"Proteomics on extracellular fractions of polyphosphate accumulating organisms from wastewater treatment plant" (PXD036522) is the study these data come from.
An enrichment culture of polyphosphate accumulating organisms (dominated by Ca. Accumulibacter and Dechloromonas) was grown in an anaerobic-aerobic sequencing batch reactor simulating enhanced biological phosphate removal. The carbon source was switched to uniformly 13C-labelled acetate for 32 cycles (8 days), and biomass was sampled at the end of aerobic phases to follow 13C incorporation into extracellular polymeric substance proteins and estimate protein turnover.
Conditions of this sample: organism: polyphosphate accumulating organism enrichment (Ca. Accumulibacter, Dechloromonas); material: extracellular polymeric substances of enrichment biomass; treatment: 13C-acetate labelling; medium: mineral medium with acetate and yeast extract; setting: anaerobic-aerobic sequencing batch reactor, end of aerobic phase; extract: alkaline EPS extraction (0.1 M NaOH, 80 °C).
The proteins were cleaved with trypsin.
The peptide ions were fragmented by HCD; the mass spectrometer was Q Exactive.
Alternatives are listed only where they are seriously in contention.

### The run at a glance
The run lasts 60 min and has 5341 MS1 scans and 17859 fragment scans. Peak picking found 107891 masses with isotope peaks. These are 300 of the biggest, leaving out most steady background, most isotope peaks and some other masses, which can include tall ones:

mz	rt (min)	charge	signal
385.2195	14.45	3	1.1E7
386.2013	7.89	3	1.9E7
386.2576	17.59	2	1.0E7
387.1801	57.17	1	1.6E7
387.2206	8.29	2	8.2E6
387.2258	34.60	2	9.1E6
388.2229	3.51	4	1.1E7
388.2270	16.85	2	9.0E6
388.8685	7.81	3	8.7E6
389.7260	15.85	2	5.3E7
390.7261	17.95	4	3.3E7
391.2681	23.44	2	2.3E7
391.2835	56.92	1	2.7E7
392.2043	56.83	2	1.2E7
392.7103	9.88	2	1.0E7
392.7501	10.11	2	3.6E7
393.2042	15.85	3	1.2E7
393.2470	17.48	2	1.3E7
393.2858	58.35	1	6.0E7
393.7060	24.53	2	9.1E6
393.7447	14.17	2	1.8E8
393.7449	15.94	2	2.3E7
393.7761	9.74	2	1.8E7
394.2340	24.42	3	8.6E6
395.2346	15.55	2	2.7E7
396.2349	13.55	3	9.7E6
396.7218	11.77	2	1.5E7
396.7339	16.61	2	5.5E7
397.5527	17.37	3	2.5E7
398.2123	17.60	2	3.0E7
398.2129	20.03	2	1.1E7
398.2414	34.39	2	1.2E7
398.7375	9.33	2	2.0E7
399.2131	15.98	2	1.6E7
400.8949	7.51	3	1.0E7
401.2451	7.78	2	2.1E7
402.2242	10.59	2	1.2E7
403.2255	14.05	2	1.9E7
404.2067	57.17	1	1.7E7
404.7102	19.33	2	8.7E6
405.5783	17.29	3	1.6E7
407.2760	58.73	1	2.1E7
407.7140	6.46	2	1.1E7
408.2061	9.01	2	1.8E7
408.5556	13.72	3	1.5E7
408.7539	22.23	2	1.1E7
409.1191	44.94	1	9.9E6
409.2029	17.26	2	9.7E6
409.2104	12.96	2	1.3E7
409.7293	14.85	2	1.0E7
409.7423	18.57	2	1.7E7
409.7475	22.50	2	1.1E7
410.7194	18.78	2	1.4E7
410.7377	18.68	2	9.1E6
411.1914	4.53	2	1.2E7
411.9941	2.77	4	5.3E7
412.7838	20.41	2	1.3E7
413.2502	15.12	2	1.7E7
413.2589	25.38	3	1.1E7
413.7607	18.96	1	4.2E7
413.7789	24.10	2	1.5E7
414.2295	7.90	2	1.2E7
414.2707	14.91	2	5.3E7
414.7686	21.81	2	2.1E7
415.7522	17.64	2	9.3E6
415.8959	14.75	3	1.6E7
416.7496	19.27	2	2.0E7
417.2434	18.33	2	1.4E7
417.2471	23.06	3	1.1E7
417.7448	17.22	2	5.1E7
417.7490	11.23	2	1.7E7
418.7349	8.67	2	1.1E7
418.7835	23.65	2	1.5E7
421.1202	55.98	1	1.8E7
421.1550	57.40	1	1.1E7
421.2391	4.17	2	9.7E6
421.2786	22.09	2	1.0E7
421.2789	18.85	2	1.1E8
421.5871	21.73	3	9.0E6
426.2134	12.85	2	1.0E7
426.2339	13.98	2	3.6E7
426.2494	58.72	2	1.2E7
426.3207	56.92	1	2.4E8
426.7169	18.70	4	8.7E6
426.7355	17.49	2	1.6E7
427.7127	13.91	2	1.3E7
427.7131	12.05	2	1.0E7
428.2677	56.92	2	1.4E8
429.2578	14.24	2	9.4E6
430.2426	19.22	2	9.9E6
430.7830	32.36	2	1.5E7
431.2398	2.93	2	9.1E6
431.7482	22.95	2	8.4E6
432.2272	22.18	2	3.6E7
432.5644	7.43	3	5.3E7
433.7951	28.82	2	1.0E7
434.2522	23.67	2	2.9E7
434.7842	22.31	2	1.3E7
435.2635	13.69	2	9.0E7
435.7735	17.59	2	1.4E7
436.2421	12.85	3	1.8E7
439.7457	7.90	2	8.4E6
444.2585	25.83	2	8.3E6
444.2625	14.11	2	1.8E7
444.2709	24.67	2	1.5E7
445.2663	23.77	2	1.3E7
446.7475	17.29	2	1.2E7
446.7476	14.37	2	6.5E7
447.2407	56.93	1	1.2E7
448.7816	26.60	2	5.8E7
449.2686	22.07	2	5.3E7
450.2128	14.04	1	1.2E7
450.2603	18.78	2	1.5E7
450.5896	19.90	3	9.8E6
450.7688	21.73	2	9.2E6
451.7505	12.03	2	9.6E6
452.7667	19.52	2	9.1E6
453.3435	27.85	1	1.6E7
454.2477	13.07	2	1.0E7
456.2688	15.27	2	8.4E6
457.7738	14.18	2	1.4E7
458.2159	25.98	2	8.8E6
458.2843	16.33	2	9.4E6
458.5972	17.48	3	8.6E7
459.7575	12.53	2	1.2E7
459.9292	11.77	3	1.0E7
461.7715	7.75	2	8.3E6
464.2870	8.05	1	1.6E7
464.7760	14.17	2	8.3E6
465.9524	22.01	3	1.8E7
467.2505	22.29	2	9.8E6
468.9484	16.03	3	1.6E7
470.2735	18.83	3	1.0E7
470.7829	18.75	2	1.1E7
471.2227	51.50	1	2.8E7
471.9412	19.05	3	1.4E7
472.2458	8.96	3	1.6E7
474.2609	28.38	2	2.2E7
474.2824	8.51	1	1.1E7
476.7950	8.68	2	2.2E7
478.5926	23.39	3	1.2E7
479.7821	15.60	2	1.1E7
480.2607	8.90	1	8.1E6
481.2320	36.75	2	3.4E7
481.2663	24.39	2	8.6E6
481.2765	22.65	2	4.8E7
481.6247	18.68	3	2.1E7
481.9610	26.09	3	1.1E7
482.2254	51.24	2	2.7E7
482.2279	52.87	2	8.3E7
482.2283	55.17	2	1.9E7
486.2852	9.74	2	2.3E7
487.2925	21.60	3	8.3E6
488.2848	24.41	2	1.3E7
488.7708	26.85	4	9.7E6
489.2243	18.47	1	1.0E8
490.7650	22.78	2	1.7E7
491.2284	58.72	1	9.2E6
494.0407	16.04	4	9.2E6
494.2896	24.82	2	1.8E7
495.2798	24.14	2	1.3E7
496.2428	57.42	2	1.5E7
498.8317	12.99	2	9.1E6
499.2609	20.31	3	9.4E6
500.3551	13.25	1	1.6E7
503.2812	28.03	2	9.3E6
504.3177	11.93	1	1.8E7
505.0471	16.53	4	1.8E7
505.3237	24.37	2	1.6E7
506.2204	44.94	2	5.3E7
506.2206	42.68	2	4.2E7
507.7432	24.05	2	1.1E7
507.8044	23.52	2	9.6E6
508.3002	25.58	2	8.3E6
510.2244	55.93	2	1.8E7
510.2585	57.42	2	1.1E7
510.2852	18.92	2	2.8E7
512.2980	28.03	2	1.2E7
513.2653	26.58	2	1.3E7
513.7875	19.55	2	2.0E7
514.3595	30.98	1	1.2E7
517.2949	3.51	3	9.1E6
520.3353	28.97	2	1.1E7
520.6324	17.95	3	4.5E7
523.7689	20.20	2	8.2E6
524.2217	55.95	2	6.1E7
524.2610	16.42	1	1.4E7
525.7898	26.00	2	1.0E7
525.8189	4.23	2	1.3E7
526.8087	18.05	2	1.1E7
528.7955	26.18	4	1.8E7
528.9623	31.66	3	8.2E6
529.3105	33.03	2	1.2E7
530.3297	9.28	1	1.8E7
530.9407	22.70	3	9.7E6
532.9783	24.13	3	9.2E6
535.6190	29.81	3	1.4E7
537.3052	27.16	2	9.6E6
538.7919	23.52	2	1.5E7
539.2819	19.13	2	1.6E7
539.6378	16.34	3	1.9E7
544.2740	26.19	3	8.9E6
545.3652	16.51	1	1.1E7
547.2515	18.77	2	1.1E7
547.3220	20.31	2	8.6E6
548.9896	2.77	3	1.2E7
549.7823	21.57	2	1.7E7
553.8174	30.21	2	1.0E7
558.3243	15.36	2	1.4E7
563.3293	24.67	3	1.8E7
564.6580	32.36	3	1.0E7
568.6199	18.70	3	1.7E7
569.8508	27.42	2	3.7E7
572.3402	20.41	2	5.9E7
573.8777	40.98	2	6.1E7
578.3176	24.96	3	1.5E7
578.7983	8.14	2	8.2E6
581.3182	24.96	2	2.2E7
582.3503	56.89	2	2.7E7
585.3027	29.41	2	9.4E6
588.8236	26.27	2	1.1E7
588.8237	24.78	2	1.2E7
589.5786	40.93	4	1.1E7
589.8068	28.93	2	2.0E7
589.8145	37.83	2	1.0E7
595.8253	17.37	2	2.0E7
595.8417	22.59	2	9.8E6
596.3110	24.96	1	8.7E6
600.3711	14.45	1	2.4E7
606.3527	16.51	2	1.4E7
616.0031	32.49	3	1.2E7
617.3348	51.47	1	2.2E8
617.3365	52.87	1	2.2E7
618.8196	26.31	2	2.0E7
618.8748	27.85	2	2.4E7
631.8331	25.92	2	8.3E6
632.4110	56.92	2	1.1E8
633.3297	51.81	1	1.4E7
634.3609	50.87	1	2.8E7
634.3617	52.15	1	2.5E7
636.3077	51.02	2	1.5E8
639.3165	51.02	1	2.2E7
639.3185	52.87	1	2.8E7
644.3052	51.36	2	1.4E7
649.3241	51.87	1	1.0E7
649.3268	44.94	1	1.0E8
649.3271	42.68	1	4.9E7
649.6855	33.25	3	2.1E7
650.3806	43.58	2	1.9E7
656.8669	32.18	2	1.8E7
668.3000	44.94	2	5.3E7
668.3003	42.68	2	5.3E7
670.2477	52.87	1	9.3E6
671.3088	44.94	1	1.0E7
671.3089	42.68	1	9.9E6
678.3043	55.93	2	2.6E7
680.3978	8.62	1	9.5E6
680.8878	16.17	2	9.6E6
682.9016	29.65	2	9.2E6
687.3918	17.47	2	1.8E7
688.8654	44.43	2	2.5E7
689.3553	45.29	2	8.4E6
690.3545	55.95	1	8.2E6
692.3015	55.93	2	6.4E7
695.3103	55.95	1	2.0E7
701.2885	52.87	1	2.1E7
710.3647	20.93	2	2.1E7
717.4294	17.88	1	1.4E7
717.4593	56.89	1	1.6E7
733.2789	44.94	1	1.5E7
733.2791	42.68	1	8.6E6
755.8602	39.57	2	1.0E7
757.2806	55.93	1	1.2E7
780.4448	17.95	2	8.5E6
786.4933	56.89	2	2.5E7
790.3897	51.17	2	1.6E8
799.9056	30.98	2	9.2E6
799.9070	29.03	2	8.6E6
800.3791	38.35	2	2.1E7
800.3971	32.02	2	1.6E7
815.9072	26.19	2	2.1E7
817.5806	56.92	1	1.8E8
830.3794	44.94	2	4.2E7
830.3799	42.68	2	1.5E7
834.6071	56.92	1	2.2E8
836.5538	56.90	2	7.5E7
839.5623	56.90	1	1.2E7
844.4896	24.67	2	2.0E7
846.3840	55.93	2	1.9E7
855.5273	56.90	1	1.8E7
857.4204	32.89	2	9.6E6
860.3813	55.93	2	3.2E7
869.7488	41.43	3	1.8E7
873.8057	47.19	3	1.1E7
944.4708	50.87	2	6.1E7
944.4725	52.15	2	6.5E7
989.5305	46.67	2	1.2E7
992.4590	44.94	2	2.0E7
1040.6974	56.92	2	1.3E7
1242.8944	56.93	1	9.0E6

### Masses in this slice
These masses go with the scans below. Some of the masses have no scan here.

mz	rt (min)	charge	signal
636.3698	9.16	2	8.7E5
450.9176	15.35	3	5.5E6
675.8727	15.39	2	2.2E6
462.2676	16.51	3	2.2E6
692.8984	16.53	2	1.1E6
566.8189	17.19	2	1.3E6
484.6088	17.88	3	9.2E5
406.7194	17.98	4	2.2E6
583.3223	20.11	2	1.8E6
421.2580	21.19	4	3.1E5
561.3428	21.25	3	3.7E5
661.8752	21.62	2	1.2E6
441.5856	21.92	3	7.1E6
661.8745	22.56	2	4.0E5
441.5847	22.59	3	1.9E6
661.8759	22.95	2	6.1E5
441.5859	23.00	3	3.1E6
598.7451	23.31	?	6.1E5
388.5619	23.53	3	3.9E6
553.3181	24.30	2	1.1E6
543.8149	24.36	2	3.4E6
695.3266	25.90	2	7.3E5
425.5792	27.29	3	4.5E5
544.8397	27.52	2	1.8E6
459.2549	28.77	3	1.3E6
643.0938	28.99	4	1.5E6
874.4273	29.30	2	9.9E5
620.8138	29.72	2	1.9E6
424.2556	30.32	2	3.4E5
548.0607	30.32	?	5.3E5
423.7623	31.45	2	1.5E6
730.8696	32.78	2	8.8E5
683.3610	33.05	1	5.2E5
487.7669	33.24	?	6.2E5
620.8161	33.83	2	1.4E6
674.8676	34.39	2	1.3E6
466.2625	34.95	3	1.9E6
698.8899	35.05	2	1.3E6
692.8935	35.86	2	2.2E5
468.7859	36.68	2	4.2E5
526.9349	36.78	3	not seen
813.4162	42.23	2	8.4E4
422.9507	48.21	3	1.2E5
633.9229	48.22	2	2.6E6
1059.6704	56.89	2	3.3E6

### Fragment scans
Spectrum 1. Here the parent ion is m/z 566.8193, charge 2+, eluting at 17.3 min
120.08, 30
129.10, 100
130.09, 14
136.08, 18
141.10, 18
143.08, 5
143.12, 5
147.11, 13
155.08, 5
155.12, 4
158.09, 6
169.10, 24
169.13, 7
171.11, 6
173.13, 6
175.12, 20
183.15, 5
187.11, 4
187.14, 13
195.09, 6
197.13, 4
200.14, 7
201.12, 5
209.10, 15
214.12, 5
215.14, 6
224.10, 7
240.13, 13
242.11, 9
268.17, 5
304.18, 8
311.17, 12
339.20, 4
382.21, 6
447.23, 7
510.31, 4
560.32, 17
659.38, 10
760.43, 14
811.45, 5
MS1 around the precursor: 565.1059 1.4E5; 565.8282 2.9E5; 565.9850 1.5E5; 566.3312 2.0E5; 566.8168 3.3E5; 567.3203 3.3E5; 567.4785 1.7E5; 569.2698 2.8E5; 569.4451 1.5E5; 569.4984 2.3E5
Top hit: ASTITVLGASGR (confidence 0.90)
Labelled peaks: 158.09: y1-NH3; 175.12: y1; 242.11: b3-H2O; 447.23: y5; 560.32: y6; 659.38: y7; 760.43: y8

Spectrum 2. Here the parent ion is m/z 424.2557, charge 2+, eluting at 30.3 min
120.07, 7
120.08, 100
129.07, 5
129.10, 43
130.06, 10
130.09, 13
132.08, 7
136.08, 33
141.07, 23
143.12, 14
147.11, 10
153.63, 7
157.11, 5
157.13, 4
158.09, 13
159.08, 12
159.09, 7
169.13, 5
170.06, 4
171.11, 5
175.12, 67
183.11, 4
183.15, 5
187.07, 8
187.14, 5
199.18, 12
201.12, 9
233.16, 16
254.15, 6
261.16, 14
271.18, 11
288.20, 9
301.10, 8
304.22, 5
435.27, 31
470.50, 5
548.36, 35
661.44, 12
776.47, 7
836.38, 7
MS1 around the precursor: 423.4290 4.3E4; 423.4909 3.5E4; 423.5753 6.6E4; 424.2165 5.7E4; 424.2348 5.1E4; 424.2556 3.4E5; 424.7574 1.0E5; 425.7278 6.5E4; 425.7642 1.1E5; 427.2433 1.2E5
Top hit: AVELFLR (confidence 0.99)
Labelled peaks: 120.08: imm. F; 143.12: a2; 157.11: y1-H2O; 158.09: y1-NH3; 171.11: b2; 175.12: y1; 233.16: internal-LF-CO; 261.16: internal-LF; 271.18: y2-NH3; 288.20: y2; 435.27: y3; 548.36: y4; 776.47: y6

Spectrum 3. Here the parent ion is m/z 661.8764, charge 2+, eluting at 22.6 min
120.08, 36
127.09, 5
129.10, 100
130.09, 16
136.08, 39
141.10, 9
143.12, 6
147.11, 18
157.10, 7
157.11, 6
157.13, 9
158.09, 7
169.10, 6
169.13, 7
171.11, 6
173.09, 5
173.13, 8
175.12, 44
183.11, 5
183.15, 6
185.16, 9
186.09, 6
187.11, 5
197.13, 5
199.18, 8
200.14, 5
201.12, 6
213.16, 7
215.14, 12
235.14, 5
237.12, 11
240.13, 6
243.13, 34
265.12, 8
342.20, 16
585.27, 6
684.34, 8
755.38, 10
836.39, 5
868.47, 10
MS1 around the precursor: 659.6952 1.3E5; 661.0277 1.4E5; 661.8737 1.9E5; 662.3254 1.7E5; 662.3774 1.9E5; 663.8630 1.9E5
Top hit: LEVILAVGHTDR (confidence 0.99)
Labelled peaks: 157.11: y1-H2O; 158.09: y1-NH3; 175.12: y1; 215.14: a2; 243.13: b2; 342.20: b3; 585.27: y5; 684.34: y6; 755.38: y7; 868.47: y8

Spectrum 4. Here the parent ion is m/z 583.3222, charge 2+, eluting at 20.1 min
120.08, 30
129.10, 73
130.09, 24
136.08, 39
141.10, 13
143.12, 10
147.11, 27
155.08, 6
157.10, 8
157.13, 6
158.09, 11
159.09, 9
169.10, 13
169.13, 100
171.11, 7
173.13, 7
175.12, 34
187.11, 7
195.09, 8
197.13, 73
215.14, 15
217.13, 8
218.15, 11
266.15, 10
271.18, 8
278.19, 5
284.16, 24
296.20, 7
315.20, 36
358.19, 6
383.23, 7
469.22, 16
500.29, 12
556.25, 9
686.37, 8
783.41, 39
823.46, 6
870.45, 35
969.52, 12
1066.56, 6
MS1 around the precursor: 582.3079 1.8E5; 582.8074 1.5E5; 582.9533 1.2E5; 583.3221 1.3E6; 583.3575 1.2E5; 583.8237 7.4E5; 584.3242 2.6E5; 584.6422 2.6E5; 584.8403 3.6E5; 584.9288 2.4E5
Top hit: VPVSPWGQPAK (confidence 0.99)
Labelled peaks: 129.10: y1-H2O; 130.09: y1-NH3; 141.10: internal-PA-CO; 147.11: y1; 159.09: imm. W; 169.10: internal-PA; 169.13: a2; 187.11: internal-VS; 197.13: b2; 218.15: y2; 266.15: internal-PVS-H2O; 278.19: b3-H2O; 284.16: internal-PVS; 296.20: b3; 315.20: y3; 383.23: b4; 469.22: internal-PWGQ; 500.29: y5; 686.37: y6; 783.41: y7; 870.45: y8; 969.52: y9; 1066.56: y10

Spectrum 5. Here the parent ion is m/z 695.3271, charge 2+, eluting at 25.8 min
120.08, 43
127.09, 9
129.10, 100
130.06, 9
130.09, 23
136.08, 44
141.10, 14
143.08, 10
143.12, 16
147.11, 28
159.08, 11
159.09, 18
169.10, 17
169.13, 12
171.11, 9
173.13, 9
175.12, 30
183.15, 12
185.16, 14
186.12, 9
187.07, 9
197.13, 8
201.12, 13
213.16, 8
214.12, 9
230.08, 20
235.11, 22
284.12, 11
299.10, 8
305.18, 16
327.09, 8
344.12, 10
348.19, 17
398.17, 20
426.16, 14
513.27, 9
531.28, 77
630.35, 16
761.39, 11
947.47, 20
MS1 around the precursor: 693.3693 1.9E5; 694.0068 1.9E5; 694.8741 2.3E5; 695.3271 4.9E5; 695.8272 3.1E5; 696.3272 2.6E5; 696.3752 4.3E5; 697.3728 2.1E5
Top hit: GGDNVWMVPEGTK (confidence 0.99)
Labelled peaks: 129.10: y1-H2O; 130.09: y1-NH3; 147.11: y1; 159.09: imm. W; 230.08: b3; 284.12: internal-PEG; 305.18: y3; 327.09: b4-NH3; 344.12: b4; 426.16: b5-NH3; 513.27: y5-H2O; 531.28: y5; 630.35: y6; 761.39: y7; 947.47: y8

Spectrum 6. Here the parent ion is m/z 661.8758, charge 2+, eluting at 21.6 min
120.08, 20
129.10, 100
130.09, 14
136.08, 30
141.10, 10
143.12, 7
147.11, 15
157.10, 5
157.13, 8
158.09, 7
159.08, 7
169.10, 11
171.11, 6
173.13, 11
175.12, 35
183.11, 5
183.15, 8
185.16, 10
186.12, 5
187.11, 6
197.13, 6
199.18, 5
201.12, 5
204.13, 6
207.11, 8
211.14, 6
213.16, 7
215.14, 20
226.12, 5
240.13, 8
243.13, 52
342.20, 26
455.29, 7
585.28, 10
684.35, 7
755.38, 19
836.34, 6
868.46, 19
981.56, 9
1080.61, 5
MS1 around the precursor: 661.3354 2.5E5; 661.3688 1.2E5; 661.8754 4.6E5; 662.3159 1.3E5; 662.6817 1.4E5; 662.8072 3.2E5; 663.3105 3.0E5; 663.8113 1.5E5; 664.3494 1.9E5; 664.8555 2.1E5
Same precursor as scan 3. Shared peaks include that scan's b2, b3, y1, y5, y6, y7 and y8.
Top hit: LEVILAVGHTDR (confidence 0.99)
Labelled peaks: 158.09: y1-NH3; 175.12: y1; 215.14: a2; 243.13: b2; 342.20: b3; 455.29: b4; 585.28: y5; 684.35: y6; 755.38: y7; 868.46: y8; 981.56: y9; 1080.61: y10

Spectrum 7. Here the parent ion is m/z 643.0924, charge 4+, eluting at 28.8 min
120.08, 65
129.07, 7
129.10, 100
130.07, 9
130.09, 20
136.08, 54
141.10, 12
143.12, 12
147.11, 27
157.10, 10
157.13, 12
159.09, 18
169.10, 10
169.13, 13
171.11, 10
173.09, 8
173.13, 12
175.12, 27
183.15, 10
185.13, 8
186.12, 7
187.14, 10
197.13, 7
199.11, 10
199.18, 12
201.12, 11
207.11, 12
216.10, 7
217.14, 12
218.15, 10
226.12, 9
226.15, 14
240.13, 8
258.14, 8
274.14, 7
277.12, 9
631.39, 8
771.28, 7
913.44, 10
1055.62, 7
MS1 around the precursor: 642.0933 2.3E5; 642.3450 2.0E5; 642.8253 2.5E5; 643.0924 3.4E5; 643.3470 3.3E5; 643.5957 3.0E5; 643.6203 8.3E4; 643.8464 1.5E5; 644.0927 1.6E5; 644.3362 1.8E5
Top hit: IKFELLPEDDQADPKQGSIVAQK (confidence 0.60)
Labelled peaks: 120.08: imm. F; 129.10: y1-H2O; 130.09: y1-NH3; 147.11: y1; 186.12: b3-H2O^2+; 258.14: y2-NH3; 631.39: b5; 913.44: y17^2+; 1055.62: y10

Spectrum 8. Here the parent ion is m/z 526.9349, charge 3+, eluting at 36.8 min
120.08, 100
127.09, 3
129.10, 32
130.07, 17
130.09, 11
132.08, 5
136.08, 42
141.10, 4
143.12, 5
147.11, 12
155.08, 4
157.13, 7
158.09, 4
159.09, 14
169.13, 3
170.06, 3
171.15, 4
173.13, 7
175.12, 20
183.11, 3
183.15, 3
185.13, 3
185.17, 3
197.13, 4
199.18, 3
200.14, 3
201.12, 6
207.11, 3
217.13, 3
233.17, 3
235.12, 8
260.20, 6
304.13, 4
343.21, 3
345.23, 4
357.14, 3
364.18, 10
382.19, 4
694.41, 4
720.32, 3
Top hit: HPFPGSDFSSFLLK (confidence 0.90)
Labelled peaks: 120.08: imm. F; 127.09: internal-PG-CO; 129.10: y1-H2O; 130.09: y1-NH3; 147.11: y1; 155.08: internal-PG; 235.12: b2; 260.20: y2; 357.14: internal-PGSD; 364.18: b3-H2O; 382.19: b3; 694.41: y6; 720.32: b7-H2O

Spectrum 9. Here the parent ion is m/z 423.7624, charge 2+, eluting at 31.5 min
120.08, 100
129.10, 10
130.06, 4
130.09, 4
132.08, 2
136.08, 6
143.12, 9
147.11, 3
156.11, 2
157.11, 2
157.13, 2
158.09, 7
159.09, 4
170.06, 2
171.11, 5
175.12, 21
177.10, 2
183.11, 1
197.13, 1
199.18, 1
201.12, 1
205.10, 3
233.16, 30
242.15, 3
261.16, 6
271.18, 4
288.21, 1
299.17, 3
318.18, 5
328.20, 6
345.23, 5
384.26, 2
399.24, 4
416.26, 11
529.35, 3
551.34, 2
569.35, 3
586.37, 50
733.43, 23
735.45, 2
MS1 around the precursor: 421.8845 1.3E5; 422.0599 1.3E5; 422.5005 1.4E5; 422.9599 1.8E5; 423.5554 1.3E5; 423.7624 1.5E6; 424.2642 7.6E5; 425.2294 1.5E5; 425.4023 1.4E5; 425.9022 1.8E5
Top hit: IFGLAGLR (confidence 0.50); else LFGLAGLR (confidence 0.50)
Leucine and isoleucine cannot be told apart here.
Labelled peaks (best match): 120.08: imm. F; 143.12: internal-GL-CO; 157.11: y1-H2O; 158.09: y1-NH3; 171.11: internal-GL; 175.12: y1; 177.10: internal-FG-CO; 205.10: internal-FG; 233.16: a2; 242.15: internal-GLA; 261.16: b2; 271.18: y2-NH3; 288.21: y2; 299.17: internal-GLAG; 318.18: b3; 328.20: y3-NH3; 345.23: y3; 399.24: y4-NH3; 416.26: y4; 529.35: y5; 586.37: y6; 733.43: y7

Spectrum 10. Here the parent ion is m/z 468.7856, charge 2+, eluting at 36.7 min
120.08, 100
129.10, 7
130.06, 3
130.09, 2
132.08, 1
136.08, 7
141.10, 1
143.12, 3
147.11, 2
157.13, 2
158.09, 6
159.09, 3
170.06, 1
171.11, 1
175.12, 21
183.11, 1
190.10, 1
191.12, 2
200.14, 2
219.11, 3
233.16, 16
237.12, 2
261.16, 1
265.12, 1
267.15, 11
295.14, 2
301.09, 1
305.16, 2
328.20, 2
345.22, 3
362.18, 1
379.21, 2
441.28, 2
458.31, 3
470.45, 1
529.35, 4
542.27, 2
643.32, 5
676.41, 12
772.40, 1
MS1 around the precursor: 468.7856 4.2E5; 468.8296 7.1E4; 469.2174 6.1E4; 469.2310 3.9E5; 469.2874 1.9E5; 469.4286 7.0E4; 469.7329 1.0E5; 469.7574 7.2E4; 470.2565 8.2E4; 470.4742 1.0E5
Top hit: FIFALGIR (confidence 0.98)
Labelled peaks: 120.08: imm. F; 143.12: internal-LG-CO; 158.09: y1-NH3; 171.11: internal-LG; 175.12: y1; 191.12: internal-FA-CO; 219.11: internal-FA; 233.16: a2; 261.16: b2; 328.20: y3-NH3; 345.22: y3; 441.28: y4-NH3; 458.31: y4; 529.35: y5; 676.41: y6

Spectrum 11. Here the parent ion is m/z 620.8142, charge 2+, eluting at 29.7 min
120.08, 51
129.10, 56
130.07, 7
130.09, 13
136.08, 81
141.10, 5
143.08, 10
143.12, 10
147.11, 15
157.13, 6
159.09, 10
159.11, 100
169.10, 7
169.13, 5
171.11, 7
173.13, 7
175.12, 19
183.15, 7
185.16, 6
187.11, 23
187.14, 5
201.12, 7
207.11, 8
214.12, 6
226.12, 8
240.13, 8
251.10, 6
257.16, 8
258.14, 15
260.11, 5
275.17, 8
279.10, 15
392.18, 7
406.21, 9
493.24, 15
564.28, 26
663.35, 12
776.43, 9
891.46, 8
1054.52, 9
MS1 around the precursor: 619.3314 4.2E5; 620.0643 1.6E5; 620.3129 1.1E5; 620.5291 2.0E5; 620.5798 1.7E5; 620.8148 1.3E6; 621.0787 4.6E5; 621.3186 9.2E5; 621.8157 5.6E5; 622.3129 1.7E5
Top hit: SVYDLVASMQK (confidence 0.99)
Labelled peaks: 129.10: y1-H2O; 130.09: y1-NH3; 136.08: imm. Y; 143.12: internal-VA-CO; 147.11: y1; 159.11: a2; 169.10: b2-H2O; 171.11: internal-VA; 187.11: b2; 251.10: internal-YD-CO; 257.16: y2-H2O; 258.14: y2-NH3; 260.11: internal-MQ; 275.17: y2; 279.10: internal-YD; 392.18: internal-YDL; 406.21: y3; 493.24: y4; 564.28: y5; 663.35: y6; 776.43: y7; 891.46: y8; 1054.52: y9

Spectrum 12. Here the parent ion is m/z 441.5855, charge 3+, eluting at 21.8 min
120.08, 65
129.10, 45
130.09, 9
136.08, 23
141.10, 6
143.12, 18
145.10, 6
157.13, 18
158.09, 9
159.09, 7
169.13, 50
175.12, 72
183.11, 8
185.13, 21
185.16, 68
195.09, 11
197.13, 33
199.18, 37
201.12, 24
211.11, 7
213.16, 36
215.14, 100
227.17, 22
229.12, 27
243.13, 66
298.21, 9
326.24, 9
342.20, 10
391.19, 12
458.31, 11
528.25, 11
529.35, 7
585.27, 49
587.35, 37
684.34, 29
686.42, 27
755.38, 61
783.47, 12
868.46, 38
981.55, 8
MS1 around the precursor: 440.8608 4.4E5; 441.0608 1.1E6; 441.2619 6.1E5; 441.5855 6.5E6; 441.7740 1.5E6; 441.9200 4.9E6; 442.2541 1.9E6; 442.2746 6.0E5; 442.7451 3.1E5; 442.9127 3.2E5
The same neutral mass as scan 6, at another charge and at about the same time. The peaks in common include that scan's b2, b3, y1, y5, y6, y7, y8 and y9.
Top hit: LEVILAVGHTDR (confidence 0.99)
Labelled peaks: 157.13: internal-LA-CO; 158.09: y1-NH3; 175.12: y1; 185.13: internal-LA; 185.16: internal-VI-CO; 195.09: internal-GH; 199.18: internal-IL-CO; 201.12: internal-EV-CO; 211.11: internal-EV-H2O; 213.16: internal-VI; 215.14: a2; 227.17: internal-IL; 229.12: internal-EV; 243.13: b2; 298.21: internal-ILA; 326.24: internal-VIL; 342.20: b3; 391.19: y3; 528.25: y4; 585.27: y5; 684.34: y6; 755.38: y7; 868.46: y8; 981.55: y9

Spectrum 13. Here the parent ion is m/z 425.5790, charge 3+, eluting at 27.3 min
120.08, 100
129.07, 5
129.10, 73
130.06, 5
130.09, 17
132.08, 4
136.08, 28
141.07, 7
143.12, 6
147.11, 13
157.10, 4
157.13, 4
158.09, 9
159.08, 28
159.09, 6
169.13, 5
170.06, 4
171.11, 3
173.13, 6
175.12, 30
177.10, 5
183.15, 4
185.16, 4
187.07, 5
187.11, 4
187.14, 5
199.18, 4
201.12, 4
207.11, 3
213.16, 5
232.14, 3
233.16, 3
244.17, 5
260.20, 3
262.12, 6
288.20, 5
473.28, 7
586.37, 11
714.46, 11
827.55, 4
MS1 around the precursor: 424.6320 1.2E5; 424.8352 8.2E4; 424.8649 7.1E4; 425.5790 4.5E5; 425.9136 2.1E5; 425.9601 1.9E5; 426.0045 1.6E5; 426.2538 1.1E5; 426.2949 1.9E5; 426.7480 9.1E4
Top hit: DAGGFIKLNALR (confidence 0.95)
Labelled peaks: 120.08: imm. F; 129.07: internal-AG; 158.09: y1-NH3; 159.08: a2; 175.12: y1; 187.07: b2; 262.12: internal-GGF; 288.20: y2; 473.28: y4; 586.37: y5; 714.46: y6; 827.55: y7

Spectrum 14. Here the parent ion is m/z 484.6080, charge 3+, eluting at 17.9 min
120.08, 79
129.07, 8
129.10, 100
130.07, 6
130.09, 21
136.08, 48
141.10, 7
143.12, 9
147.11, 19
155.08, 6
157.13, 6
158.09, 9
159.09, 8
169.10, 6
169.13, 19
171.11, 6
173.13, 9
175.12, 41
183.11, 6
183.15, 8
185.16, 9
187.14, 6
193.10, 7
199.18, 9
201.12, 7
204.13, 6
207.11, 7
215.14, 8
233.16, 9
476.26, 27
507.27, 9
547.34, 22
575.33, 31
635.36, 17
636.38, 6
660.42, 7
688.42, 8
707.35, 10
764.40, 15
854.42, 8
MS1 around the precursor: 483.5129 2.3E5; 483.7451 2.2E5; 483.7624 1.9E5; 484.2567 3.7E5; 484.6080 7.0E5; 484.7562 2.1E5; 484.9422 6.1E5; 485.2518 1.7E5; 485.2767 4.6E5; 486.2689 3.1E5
Top hit: RVYGVLEGQFRK (confidence 0.90)
Labelled peaks: 120.08: b2-NH3^2+; 129.10: y1-H2O; 130.09: y1-NH3; 136.08: imm. Y; 147.11: y1; 476.26: b4; 547.34: a5; 575.33: b5; 635.36: y5; 660.42: a6; 688.42: b6; 764.40: y6

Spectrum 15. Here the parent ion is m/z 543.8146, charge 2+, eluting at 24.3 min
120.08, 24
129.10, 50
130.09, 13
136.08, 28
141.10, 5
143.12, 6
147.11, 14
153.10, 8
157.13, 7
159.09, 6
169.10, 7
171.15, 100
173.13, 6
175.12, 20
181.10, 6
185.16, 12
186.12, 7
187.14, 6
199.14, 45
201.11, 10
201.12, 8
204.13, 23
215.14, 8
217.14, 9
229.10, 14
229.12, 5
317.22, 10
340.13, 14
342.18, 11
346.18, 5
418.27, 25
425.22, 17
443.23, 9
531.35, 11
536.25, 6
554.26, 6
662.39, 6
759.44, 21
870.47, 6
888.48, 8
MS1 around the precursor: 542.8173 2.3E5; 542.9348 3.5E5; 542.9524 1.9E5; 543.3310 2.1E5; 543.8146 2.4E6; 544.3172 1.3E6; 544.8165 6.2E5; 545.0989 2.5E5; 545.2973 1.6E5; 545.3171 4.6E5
Top hit: VVEPMITLGK (confidence 0.50); else VVEPMITIGK (confidence 0.50)
Leucine and isoleucine cannot be told apart here.
Labelled peaks (best match): 129.10: y1-H2O; 130.09: y1-NH3; 147.11: y1; 171.15: a2; 186.12: y2-H2O; 187.14: internal-IT-CO; 199.14: b2; 201.11: internal-PM-CO; 201.12: internal-VE-CO; 204.13: y2; 215.14: internal-IT; 229.10: internal-PM; 229.12: internal-VE; 317.22: y3; 342.18: internal-PMI; 346.18: internal-MIT; 418.27: y4; 443.23: internal-PMIT; 531.35: y5; 662.39: y6; 759.44: y7; 870.47: y8-H2O; 888.48: y8

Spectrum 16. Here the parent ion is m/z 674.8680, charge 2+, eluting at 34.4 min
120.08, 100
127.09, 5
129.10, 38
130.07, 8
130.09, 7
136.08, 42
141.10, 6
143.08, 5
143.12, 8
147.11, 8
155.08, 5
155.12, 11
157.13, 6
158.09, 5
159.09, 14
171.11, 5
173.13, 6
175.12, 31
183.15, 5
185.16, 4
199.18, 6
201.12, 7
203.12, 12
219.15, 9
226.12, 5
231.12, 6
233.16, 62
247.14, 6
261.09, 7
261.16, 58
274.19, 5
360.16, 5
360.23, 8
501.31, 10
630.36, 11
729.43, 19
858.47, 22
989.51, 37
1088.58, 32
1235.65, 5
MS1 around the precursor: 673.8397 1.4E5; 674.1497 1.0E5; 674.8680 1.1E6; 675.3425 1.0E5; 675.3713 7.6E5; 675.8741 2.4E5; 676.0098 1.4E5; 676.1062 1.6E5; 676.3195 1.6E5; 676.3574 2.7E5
Top hit: IFVMEVEQVVR (confidence 0.99)
Labelled peaks: 120.08: imm. F; 158.09: y1-NH3; 175.12: y1; 203.12: internal-VM-CO; 219.15: internal-FV-CO; 231.12: internal-VM; 233.16: a2; 247.14: internal-FV; 261.09: internal-ME; 261.16: b2; 274.19: y2; 360.16: internal-VME; 360.23: b3; 501.31: y4; 630.36: y5; 729.43: y6; 858.47: y7; 989.51: y8; 1088.58: y9; 1235.65: y10

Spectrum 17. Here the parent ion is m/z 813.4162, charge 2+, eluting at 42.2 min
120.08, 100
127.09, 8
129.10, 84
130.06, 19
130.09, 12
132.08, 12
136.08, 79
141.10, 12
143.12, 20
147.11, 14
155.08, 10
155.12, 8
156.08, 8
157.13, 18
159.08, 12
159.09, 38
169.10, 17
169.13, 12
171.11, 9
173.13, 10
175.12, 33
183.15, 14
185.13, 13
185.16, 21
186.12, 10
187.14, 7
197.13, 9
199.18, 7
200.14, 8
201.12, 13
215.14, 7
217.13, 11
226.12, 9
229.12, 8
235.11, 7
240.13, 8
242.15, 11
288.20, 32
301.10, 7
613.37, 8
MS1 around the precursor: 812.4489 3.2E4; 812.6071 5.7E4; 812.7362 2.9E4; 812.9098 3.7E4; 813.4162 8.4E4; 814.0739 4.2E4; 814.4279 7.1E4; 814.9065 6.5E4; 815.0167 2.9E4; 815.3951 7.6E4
Top hit: unassigned

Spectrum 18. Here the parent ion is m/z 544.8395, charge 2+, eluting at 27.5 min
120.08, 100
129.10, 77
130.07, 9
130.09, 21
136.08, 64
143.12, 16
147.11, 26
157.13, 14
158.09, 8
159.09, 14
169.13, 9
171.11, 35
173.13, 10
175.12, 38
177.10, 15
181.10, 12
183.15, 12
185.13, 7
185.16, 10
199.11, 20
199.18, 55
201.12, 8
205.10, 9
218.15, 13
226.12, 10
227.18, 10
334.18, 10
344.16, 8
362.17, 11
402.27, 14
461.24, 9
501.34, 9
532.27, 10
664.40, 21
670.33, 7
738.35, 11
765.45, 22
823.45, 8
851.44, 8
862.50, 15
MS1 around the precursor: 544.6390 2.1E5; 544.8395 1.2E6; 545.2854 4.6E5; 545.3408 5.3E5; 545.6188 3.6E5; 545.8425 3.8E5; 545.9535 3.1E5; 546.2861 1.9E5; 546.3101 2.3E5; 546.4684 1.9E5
Top hit: LLPTYVALAK (confidence 0.99)
Labelled peaks: 129.10: y1-H2O; 130.09: y1-NH3; 136.08: imm. Y; 147.11: y1; 199.18: a2; 201.12: y2-NH3; 218.15: y2; 227.18: b2; 334.18: internal-YVA; 344.16: internal-PTY-H2O; 362.17: internal-PTY; 402.27: y4; 461.24: internal-PTYV; 501.34: y5; 664.40: y6; 765.45: y7; 862.50: y8

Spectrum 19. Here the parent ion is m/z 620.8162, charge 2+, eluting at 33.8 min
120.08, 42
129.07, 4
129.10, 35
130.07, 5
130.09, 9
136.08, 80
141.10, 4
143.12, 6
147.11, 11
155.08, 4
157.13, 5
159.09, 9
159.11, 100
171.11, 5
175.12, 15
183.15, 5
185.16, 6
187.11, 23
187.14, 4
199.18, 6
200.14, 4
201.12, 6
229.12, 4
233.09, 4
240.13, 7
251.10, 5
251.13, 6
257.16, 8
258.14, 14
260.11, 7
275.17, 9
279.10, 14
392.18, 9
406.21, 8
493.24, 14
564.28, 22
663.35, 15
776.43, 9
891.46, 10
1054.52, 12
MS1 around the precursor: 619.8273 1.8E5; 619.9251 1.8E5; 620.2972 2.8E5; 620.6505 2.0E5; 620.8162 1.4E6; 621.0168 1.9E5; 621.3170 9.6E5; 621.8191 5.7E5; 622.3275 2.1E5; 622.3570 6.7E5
The same precursor as scan 11, but 4 min later. The peaks in common include scan 11's y2, y3, y4, y5, y6, y7, y8 and y9.
Top hit: SVYDLVASMQK (confidence 0.99)
Labelled peaks: 129.10: y1-H2O; 130.09: y1-NH3; 136.08: imm. Y; 143.12: internal-VA-CO; 147.11: y1; 159.11: a2; 171.11: internal-VA; 187.11: b2; 201.12: internal-DL-CO; 229.12: internal-DL; 257.16: y2-H2O; 258.14: y2-NH3; 260.11: internal-MQ; 275.17: y2; 279.10: internal-YD; 392.18: internal-YDL; 406.21: y3; 493.24: y4; 564.28: y5; 663.35: y6; 776.43: y7; 891.46: y8; 1054.52: y9

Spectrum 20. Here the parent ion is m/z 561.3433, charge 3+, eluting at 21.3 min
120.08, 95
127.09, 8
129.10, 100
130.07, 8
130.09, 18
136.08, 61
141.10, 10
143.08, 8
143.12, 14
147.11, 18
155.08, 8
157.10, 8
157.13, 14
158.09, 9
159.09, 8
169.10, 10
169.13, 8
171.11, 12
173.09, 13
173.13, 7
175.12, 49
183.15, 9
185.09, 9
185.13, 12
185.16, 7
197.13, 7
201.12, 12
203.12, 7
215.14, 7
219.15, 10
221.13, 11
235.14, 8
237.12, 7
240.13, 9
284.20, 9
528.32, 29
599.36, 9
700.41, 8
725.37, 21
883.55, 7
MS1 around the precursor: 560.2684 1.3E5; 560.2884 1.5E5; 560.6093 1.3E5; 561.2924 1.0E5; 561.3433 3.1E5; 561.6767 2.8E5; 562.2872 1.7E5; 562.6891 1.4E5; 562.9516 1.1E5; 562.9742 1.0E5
Top hit: KPIVGFIAGVTAPAGKR (confidence 0.85)
Labelled peaks: 120.08: imm. F; 158.09: y1-NH3; 175.12: y1; 240.13: internal-APA; 528.32: y5; 599.36: y6; 700.41: y7; 883.55: b9

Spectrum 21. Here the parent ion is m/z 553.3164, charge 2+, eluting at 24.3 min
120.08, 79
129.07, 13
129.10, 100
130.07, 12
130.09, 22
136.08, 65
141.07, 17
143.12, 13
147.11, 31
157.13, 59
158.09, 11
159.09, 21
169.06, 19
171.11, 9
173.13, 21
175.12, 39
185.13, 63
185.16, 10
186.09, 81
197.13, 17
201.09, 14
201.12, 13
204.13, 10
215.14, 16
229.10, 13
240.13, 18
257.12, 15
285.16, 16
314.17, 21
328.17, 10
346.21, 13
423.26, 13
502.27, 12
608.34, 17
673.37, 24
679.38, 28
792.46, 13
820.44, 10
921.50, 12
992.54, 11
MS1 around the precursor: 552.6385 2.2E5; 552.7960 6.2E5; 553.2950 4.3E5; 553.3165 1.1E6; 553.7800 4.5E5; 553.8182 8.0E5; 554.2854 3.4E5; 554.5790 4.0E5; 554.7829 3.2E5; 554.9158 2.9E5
Top hit: LAEIAGQYLK (confidence 0.99)
Labelled peaks: 129.10: y1-H2O; 130.09: y1-NH3; 136.08: imm. Y; 147.11: y1; 157.13: a2; 185.13: b2; 257.12: internal-AGQ; 314.17: b3; 423.26: y3; 608.34: y5; 679.38: y6; 792.46: y7; 921.50: y8; 992.54: y9

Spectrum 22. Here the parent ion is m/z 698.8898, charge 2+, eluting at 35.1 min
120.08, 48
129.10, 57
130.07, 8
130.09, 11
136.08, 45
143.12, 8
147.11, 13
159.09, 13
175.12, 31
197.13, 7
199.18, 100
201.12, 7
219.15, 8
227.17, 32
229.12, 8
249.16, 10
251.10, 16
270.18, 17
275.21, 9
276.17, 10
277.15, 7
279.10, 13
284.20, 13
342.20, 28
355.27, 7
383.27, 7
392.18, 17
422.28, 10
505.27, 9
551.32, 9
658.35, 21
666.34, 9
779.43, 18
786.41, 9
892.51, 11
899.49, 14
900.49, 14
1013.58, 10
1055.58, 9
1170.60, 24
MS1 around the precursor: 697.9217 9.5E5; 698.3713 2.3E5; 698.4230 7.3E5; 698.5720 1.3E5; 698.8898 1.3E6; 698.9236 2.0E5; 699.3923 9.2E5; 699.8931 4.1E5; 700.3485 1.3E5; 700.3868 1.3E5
Top hit: LIDYIIDEFKK (confidence 0.99)
Labelled peaks: 120.08: imm. F; 129.10: y1-H2O; 130.09: y1-NH3; 136.08: imm. Y; 147.11: y1; 199.18: a2; 201.12: internal-ID-CO; 227.17: b2; 229.12: internal-ID; 249.16: internal-YI-CO; 251.10: internal-DY-CO; 275.21: y2; 276.17: internal-FK; 277.15: internal-YI; 279.10: internal-DY; 342.20: b3; 392.18: internal-IDY; 422.28: y3; 551.32: y4; 666.34: y5; 779.43: y6; 892.51: y7; 1055.58: y8; 1170.60: y9

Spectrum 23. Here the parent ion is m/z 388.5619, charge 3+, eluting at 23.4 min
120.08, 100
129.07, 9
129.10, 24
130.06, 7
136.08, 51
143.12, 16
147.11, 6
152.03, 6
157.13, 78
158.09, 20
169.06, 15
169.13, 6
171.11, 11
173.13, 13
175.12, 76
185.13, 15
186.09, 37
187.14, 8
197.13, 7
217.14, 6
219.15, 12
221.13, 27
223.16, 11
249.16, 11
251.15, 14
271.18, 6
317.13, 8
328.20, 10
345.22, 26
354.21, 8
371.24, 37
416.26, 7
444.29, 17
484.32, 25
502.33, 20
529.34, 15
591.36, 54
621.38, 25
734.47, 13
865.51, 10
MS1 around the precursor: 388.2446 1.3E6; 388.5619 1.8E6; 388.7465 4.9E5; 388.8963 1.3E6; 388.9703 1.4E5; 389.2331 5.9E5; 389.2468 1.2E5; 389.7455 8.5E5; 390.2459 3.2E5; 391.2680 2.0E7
Top hit: LGQMLHLPVR (confidence 0.99)
Labelled peaks: 143.12: a2; 158.09: y1-NH3; 171.11: b2; 175.12: y1; 271.18: a3; 317.13: internal-GQM; 354.21: y3-NH3; 371.24: y3; 484.32: y4; 621.38: y5; 734.47: y6; 865.51: y7

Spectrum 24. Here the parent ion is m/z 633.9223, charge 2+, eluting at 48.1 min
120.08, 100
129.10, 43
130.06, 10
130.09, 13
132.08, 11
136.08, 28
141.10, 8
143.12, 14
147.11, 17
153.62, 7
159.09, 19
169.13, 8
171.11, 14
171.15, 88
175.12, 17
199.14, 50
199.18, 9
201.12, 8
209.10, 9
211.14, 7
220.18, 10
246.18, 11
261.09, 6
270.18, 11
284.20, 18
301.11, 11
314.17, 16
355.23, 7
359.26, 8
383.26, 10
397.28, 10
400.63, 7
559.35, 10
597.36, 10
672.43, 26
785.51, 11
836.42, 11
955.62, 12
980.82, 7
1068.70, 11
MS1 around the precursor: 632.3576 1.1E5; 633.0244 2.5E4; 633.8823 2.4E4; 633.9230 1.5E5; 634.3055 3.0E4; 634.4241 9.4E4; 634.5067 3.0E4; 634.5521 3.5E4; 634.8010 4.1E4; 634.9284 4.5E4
Top hit: VVLGLILAELVK (confidence 0.99)
Labelled peaks: 129.10: y1-H2O; 130.09: y1-NH3; 147.11: y1; 171.15: a2; 199.14: b2; 246.18: y2; 270.18: internal-VLG; 284.20: internal-LGL; 314.17: internal-LAE; 359.26: y3; 383.26: internal-VLGL; 397.28: internal-LGLI; 559.35: y5; 672.43: y6; 785.51: y7; 955.62: y9; 1068.70: y10

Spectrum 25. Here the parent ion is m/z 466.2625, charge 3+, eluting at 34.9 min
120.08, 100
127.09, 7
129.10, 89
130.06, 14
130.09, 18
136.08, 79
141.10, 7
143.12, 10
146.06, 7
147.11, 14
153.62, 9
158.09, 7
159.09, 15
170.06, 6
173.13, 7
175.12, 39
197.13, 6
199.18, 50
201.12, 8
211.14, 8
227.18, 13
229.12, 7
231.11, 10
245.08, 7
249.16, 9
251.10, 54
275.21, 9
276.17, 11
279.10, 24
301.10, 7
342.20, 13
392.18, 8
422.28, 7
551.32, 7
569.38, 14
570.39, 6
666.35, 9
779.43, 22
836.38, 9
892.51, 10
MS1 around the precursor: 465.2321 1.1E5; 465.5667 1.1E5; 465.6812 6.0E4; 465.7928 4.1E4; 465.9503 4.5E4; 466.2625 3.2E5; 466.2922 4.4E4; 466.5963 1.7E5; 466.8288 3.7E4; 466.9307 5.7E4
The same neutral mass as scan 22, in a different charge state and at about the same time. The peaks in common include that scan's b3, y1, y2, y3, y4, y5, y6 and y7.
Top hit: LIDYIIDEFKK (confidence 0.99)
Labelled peaks: 120.08: imm. F; 129.10: y1-H2O; 130.09: y1-NH3; 136.08: imm. Y; 147.11: y1; 199.18: a2; 201.12: internal-ID-CO; 227.18: b2; 229.12: internal-ID; 245.08: internal-DE; 251.10: internal-DY-CO; 275.21: y2; 276.17: internal-FK; 279.10: internal-DY; 342.20: b3; 392.18: internal-IDY; 422.28: y3; 551.32: y4; 666.35: y5; 779.43: y6; 892.51: y7

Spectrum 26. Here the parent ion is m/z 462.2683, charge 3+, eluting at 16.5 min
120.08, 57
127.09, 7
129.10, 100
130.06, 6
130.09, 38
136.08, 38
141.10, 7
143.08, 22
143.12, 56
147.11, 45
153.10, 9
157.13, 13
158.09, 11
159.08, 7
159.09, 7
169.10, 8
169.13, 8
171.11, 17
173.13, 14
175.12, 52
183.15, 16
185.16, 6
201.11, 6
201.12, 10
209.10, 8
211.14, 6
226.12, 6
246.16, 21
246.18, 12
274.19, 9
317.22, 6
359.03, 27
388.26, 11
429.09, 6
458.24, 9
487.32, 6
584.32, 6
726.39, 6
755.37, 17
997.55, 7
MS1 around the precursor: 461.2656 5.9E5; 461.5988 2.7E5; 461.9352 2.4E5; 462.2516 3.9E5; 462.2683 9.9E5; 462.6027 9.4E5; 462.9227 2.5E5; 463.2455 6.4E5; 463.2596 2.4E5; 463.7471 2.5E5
Top hit: AAAGRALDATVAAVK (confidence 0.99)
Labelled peaks: 129.10: y1-H2O; 130.09: y1-NH3; 143.08: b2; 147.11: y1; 246.18: y2; 317.22: y3; 388.26: y4; 487.32: y5; 726.39: b8; 997.55: b11

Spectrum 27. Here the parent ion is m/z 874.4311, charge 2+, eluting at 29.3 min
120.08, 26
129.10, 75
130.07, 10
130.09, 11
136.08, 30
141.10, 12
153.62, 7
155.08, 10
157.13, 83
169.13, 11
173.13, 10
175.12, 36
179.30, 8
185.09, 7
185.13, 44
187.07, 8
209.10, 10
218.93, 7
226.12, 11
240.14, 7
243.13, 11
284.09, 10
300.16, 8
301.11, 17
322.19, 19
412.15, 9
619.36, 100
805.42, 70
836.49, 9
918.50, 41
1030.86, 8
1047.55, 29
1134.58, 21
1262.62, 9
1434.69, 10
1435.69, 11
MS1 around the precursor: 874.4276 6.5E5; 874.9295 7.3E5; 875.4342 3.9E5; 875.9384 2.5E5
Top hit: ALEGDQSEIGEPSIFR (confidence 0.99)
Labelled peaks: 120.08: imm. F; 157.13: a2; 175.12: y1; 185.09: internal-PS; 185.13: b2; 187.07: internal-EG; 243.13: internal-LE; 322.19: y2; 619.36: y5; 805.42: y7; 918.50: y8; 1047.55: y9; 1134.58: y10; 1262.62: y11; 1434.69: y13; 1435.69: y13 isotope

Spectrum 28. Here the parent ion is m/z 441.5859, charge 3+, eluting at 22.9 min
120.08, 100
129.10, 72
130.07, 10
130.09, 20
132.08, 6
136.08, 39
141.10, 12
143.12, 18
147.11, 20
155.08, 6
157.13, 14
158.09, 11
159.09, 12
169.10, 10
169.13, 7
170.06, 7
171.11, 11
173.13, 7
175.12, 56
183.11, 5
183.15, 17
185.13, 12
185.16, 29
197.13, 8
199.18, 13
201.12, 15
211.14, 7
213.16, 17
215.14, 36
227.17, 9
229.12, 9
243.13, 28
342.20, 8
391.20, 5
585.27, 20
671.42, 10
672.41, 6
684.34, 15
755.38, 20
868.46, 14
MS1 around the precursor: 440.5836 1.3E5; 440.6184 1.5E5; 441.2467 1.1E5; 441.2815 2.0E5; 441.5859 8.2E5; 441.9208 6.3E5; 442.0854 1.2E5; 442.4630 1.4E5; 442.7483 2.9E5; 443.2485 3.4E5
Same neutral mass as scan 6, in a different charge state. Recurring here: that scan's b2, b3, y1, y5, y6, y7 and y8.
Top hit: LEVILAVGHTDR (confidence 0.99)
Labelled peaks: 158.09: y1-NH3; 175.12: y1; 215.14: a2; 243.13: b2; 342.20: b3; 391.20: y3; 585.27: y5; 684.34: y6; 755.38: y7; 868.46: y8

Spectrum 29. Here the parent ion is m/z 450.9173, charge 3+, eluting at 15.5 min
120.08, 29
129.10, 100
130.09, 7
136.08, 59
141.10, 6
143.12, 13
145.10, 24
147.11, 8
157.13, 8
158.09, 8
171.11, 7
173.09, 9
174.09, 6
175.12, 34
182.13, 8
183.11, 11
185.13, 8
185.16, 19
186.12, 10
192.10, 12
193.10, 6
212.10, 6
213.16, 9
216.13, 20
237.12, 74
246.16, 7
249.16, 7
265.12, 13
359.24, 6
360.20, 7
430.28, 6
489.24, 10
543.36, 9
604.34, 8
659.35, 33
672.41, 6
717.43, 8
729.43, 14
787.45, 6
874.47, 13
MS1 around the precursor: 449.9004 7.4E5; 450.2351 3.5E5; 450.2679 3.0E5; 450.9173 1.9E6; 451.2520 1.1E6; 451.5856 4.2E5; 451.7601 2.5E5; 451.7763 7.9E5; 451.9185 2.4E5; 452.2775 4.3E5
Top hit: TYLVSKGIEANR (confidence 0.99)
Labelled peaks: 136.08: imm. Y; 158.09: y1-NH3; 175.12: y1; 237.12: a2; 265.12: b2; 360.20: y3; 489.24: y4; 659.35: y6; 874.47: y8

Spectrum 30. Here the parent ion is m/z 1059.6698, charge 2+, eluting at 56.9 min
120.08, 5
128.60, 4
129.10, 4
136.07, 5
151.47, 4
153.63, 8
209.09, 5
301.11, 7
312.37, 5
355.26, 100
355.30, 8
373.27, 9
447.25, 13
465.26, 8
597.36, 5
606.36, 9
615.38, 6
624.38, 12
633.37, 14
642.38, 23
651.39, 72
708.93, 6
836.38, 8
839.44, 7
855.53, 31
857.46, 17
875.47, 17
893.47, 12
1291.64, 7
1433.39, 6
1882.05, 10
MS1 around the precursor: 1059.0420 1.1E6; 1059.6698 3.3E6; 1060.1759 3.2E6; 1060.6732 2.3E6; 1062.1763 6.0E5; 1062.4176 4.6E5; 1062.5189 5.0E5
Top hit: unknown

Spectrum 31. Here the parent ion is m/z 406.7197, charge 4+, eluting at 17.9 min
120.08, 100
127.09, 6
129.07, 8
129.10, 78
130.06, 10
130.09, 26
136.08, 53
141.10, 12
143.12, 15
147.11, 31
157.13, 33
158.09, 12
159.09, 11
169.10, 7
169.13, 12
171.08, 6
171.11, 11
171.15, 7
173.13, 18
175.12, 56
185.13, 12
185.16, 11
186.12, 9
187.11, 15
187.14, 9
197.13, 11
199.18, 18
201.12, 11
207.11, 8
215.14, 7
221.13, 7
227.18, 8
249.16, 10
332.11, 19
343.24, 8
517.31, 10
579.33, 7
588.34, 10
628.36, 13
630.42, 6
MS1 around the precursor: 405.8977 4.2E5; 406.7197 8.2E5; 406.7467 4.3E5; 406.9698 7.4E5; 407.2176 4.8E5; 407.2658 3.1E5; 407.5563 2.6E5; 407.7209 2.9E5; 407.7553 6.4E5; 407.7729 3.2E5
Top hit: none found

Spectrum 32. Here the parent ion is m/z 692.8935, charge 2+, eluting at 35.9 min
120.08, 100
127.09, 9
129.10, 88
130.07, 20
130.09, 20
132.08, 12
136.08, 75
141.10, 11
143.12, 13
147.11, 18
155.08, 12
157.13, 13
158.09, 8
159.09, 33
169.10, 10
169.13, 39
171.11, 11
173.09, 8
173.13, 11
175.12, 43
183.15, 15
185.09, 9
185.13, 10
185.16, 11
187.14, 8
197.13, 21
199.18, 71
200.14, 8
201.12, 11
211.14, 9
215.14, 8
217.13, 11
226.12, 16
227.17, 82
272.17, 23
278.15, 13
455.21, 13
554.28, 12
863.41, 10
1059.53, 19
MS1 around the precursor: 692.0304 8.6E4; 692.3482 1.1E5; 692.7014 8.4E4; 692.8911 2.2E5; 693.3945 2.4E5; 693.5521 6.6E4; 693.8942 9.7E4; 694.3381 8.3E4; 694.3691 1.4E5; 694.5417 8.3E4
Top hit: ILVPVEEVVEMK (confidence 0.90)
Labelled peaks: 129.10: y1-H2O; 130.09: y1-NH3; 147.11: y1; 199.18: a2; 227.17: b2; 278.15: y2; 455.21: internal-PVEE; 554.28: internal-PVEEV; 863.41: y7; 1059.53: y9

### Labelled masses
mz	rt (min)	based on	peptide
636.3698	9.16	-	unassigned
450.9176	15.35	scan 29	TYLVSKGIEANR
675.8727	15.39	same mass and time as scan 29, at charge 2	TYLVSKGIEANR
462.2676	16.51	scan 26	AAAGRALDATVAAVK
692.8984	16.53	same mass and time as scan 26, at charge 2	AAAGRALDATVAAVK
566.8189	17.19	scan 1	ASTITVLGASGR
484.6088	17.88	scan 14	RVYGVLEGQFRK
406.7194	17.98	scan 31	unassigned
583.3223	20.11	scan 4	VPVSPWGQPAK
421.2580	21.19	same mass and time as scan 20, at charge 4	KPIVGFIAGVTAPAGKR
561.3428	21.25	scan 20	KPIVGFIAGVTAPAGKR
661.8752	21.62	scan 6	LEVILAVGHTDR
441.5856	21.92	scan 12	LEVILAVGHTDR
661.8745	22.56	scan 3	LEVILAVGHTDR
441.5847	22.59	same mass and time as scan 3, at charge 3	LEVILAVGHTDR
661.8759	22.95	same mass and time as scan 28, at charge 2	LEVILAVGHTDR
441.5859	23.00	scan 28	LEVILAVGHTDR
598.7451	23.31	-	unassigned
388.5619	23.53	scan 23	LGQMLHLPVR
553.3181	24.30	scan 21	LAEIAGQYLK
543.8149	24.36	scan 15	VVEPMITLGK (I or L uncertain)
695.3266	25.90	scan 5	GGDNVWMVPEGTK
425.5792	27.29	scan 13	DAGGFIKLNALR
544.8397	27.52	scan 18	LLPTYVALAK
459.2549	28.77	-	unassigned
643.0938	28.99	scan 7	IKFELLPEDDQADPKQGSIVAQK (uncertain)
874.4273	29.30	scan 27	ALEGDQSEIGEPSIFR
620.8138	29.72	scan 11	SVYDLVASMQK
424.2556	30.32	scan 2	AVELFLR
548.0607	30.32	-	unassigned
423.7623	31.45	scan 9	IFGLAGLR (I or L uncertain)
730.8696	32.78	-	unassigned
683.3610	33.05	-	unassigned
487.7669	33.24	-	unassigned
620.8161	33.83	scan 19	SVYDLVASMQK
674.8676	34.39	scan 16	IFVMEVEQVVR
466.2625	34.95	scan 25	LIDYIIDEFKK
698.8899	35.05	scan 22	LIDYIIDEFKK
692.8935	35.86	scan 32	ILVPVEEVVEMK
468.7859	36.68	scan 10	FIFALGIR
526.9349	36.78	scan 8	HPFPGSDFSSFLLK
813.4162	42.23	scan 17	unassigned
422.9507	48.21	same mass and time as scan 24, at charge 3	VVLGLILAELVK
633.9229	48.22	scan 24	VVLGLILAELVK
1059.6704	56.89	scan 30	unassigned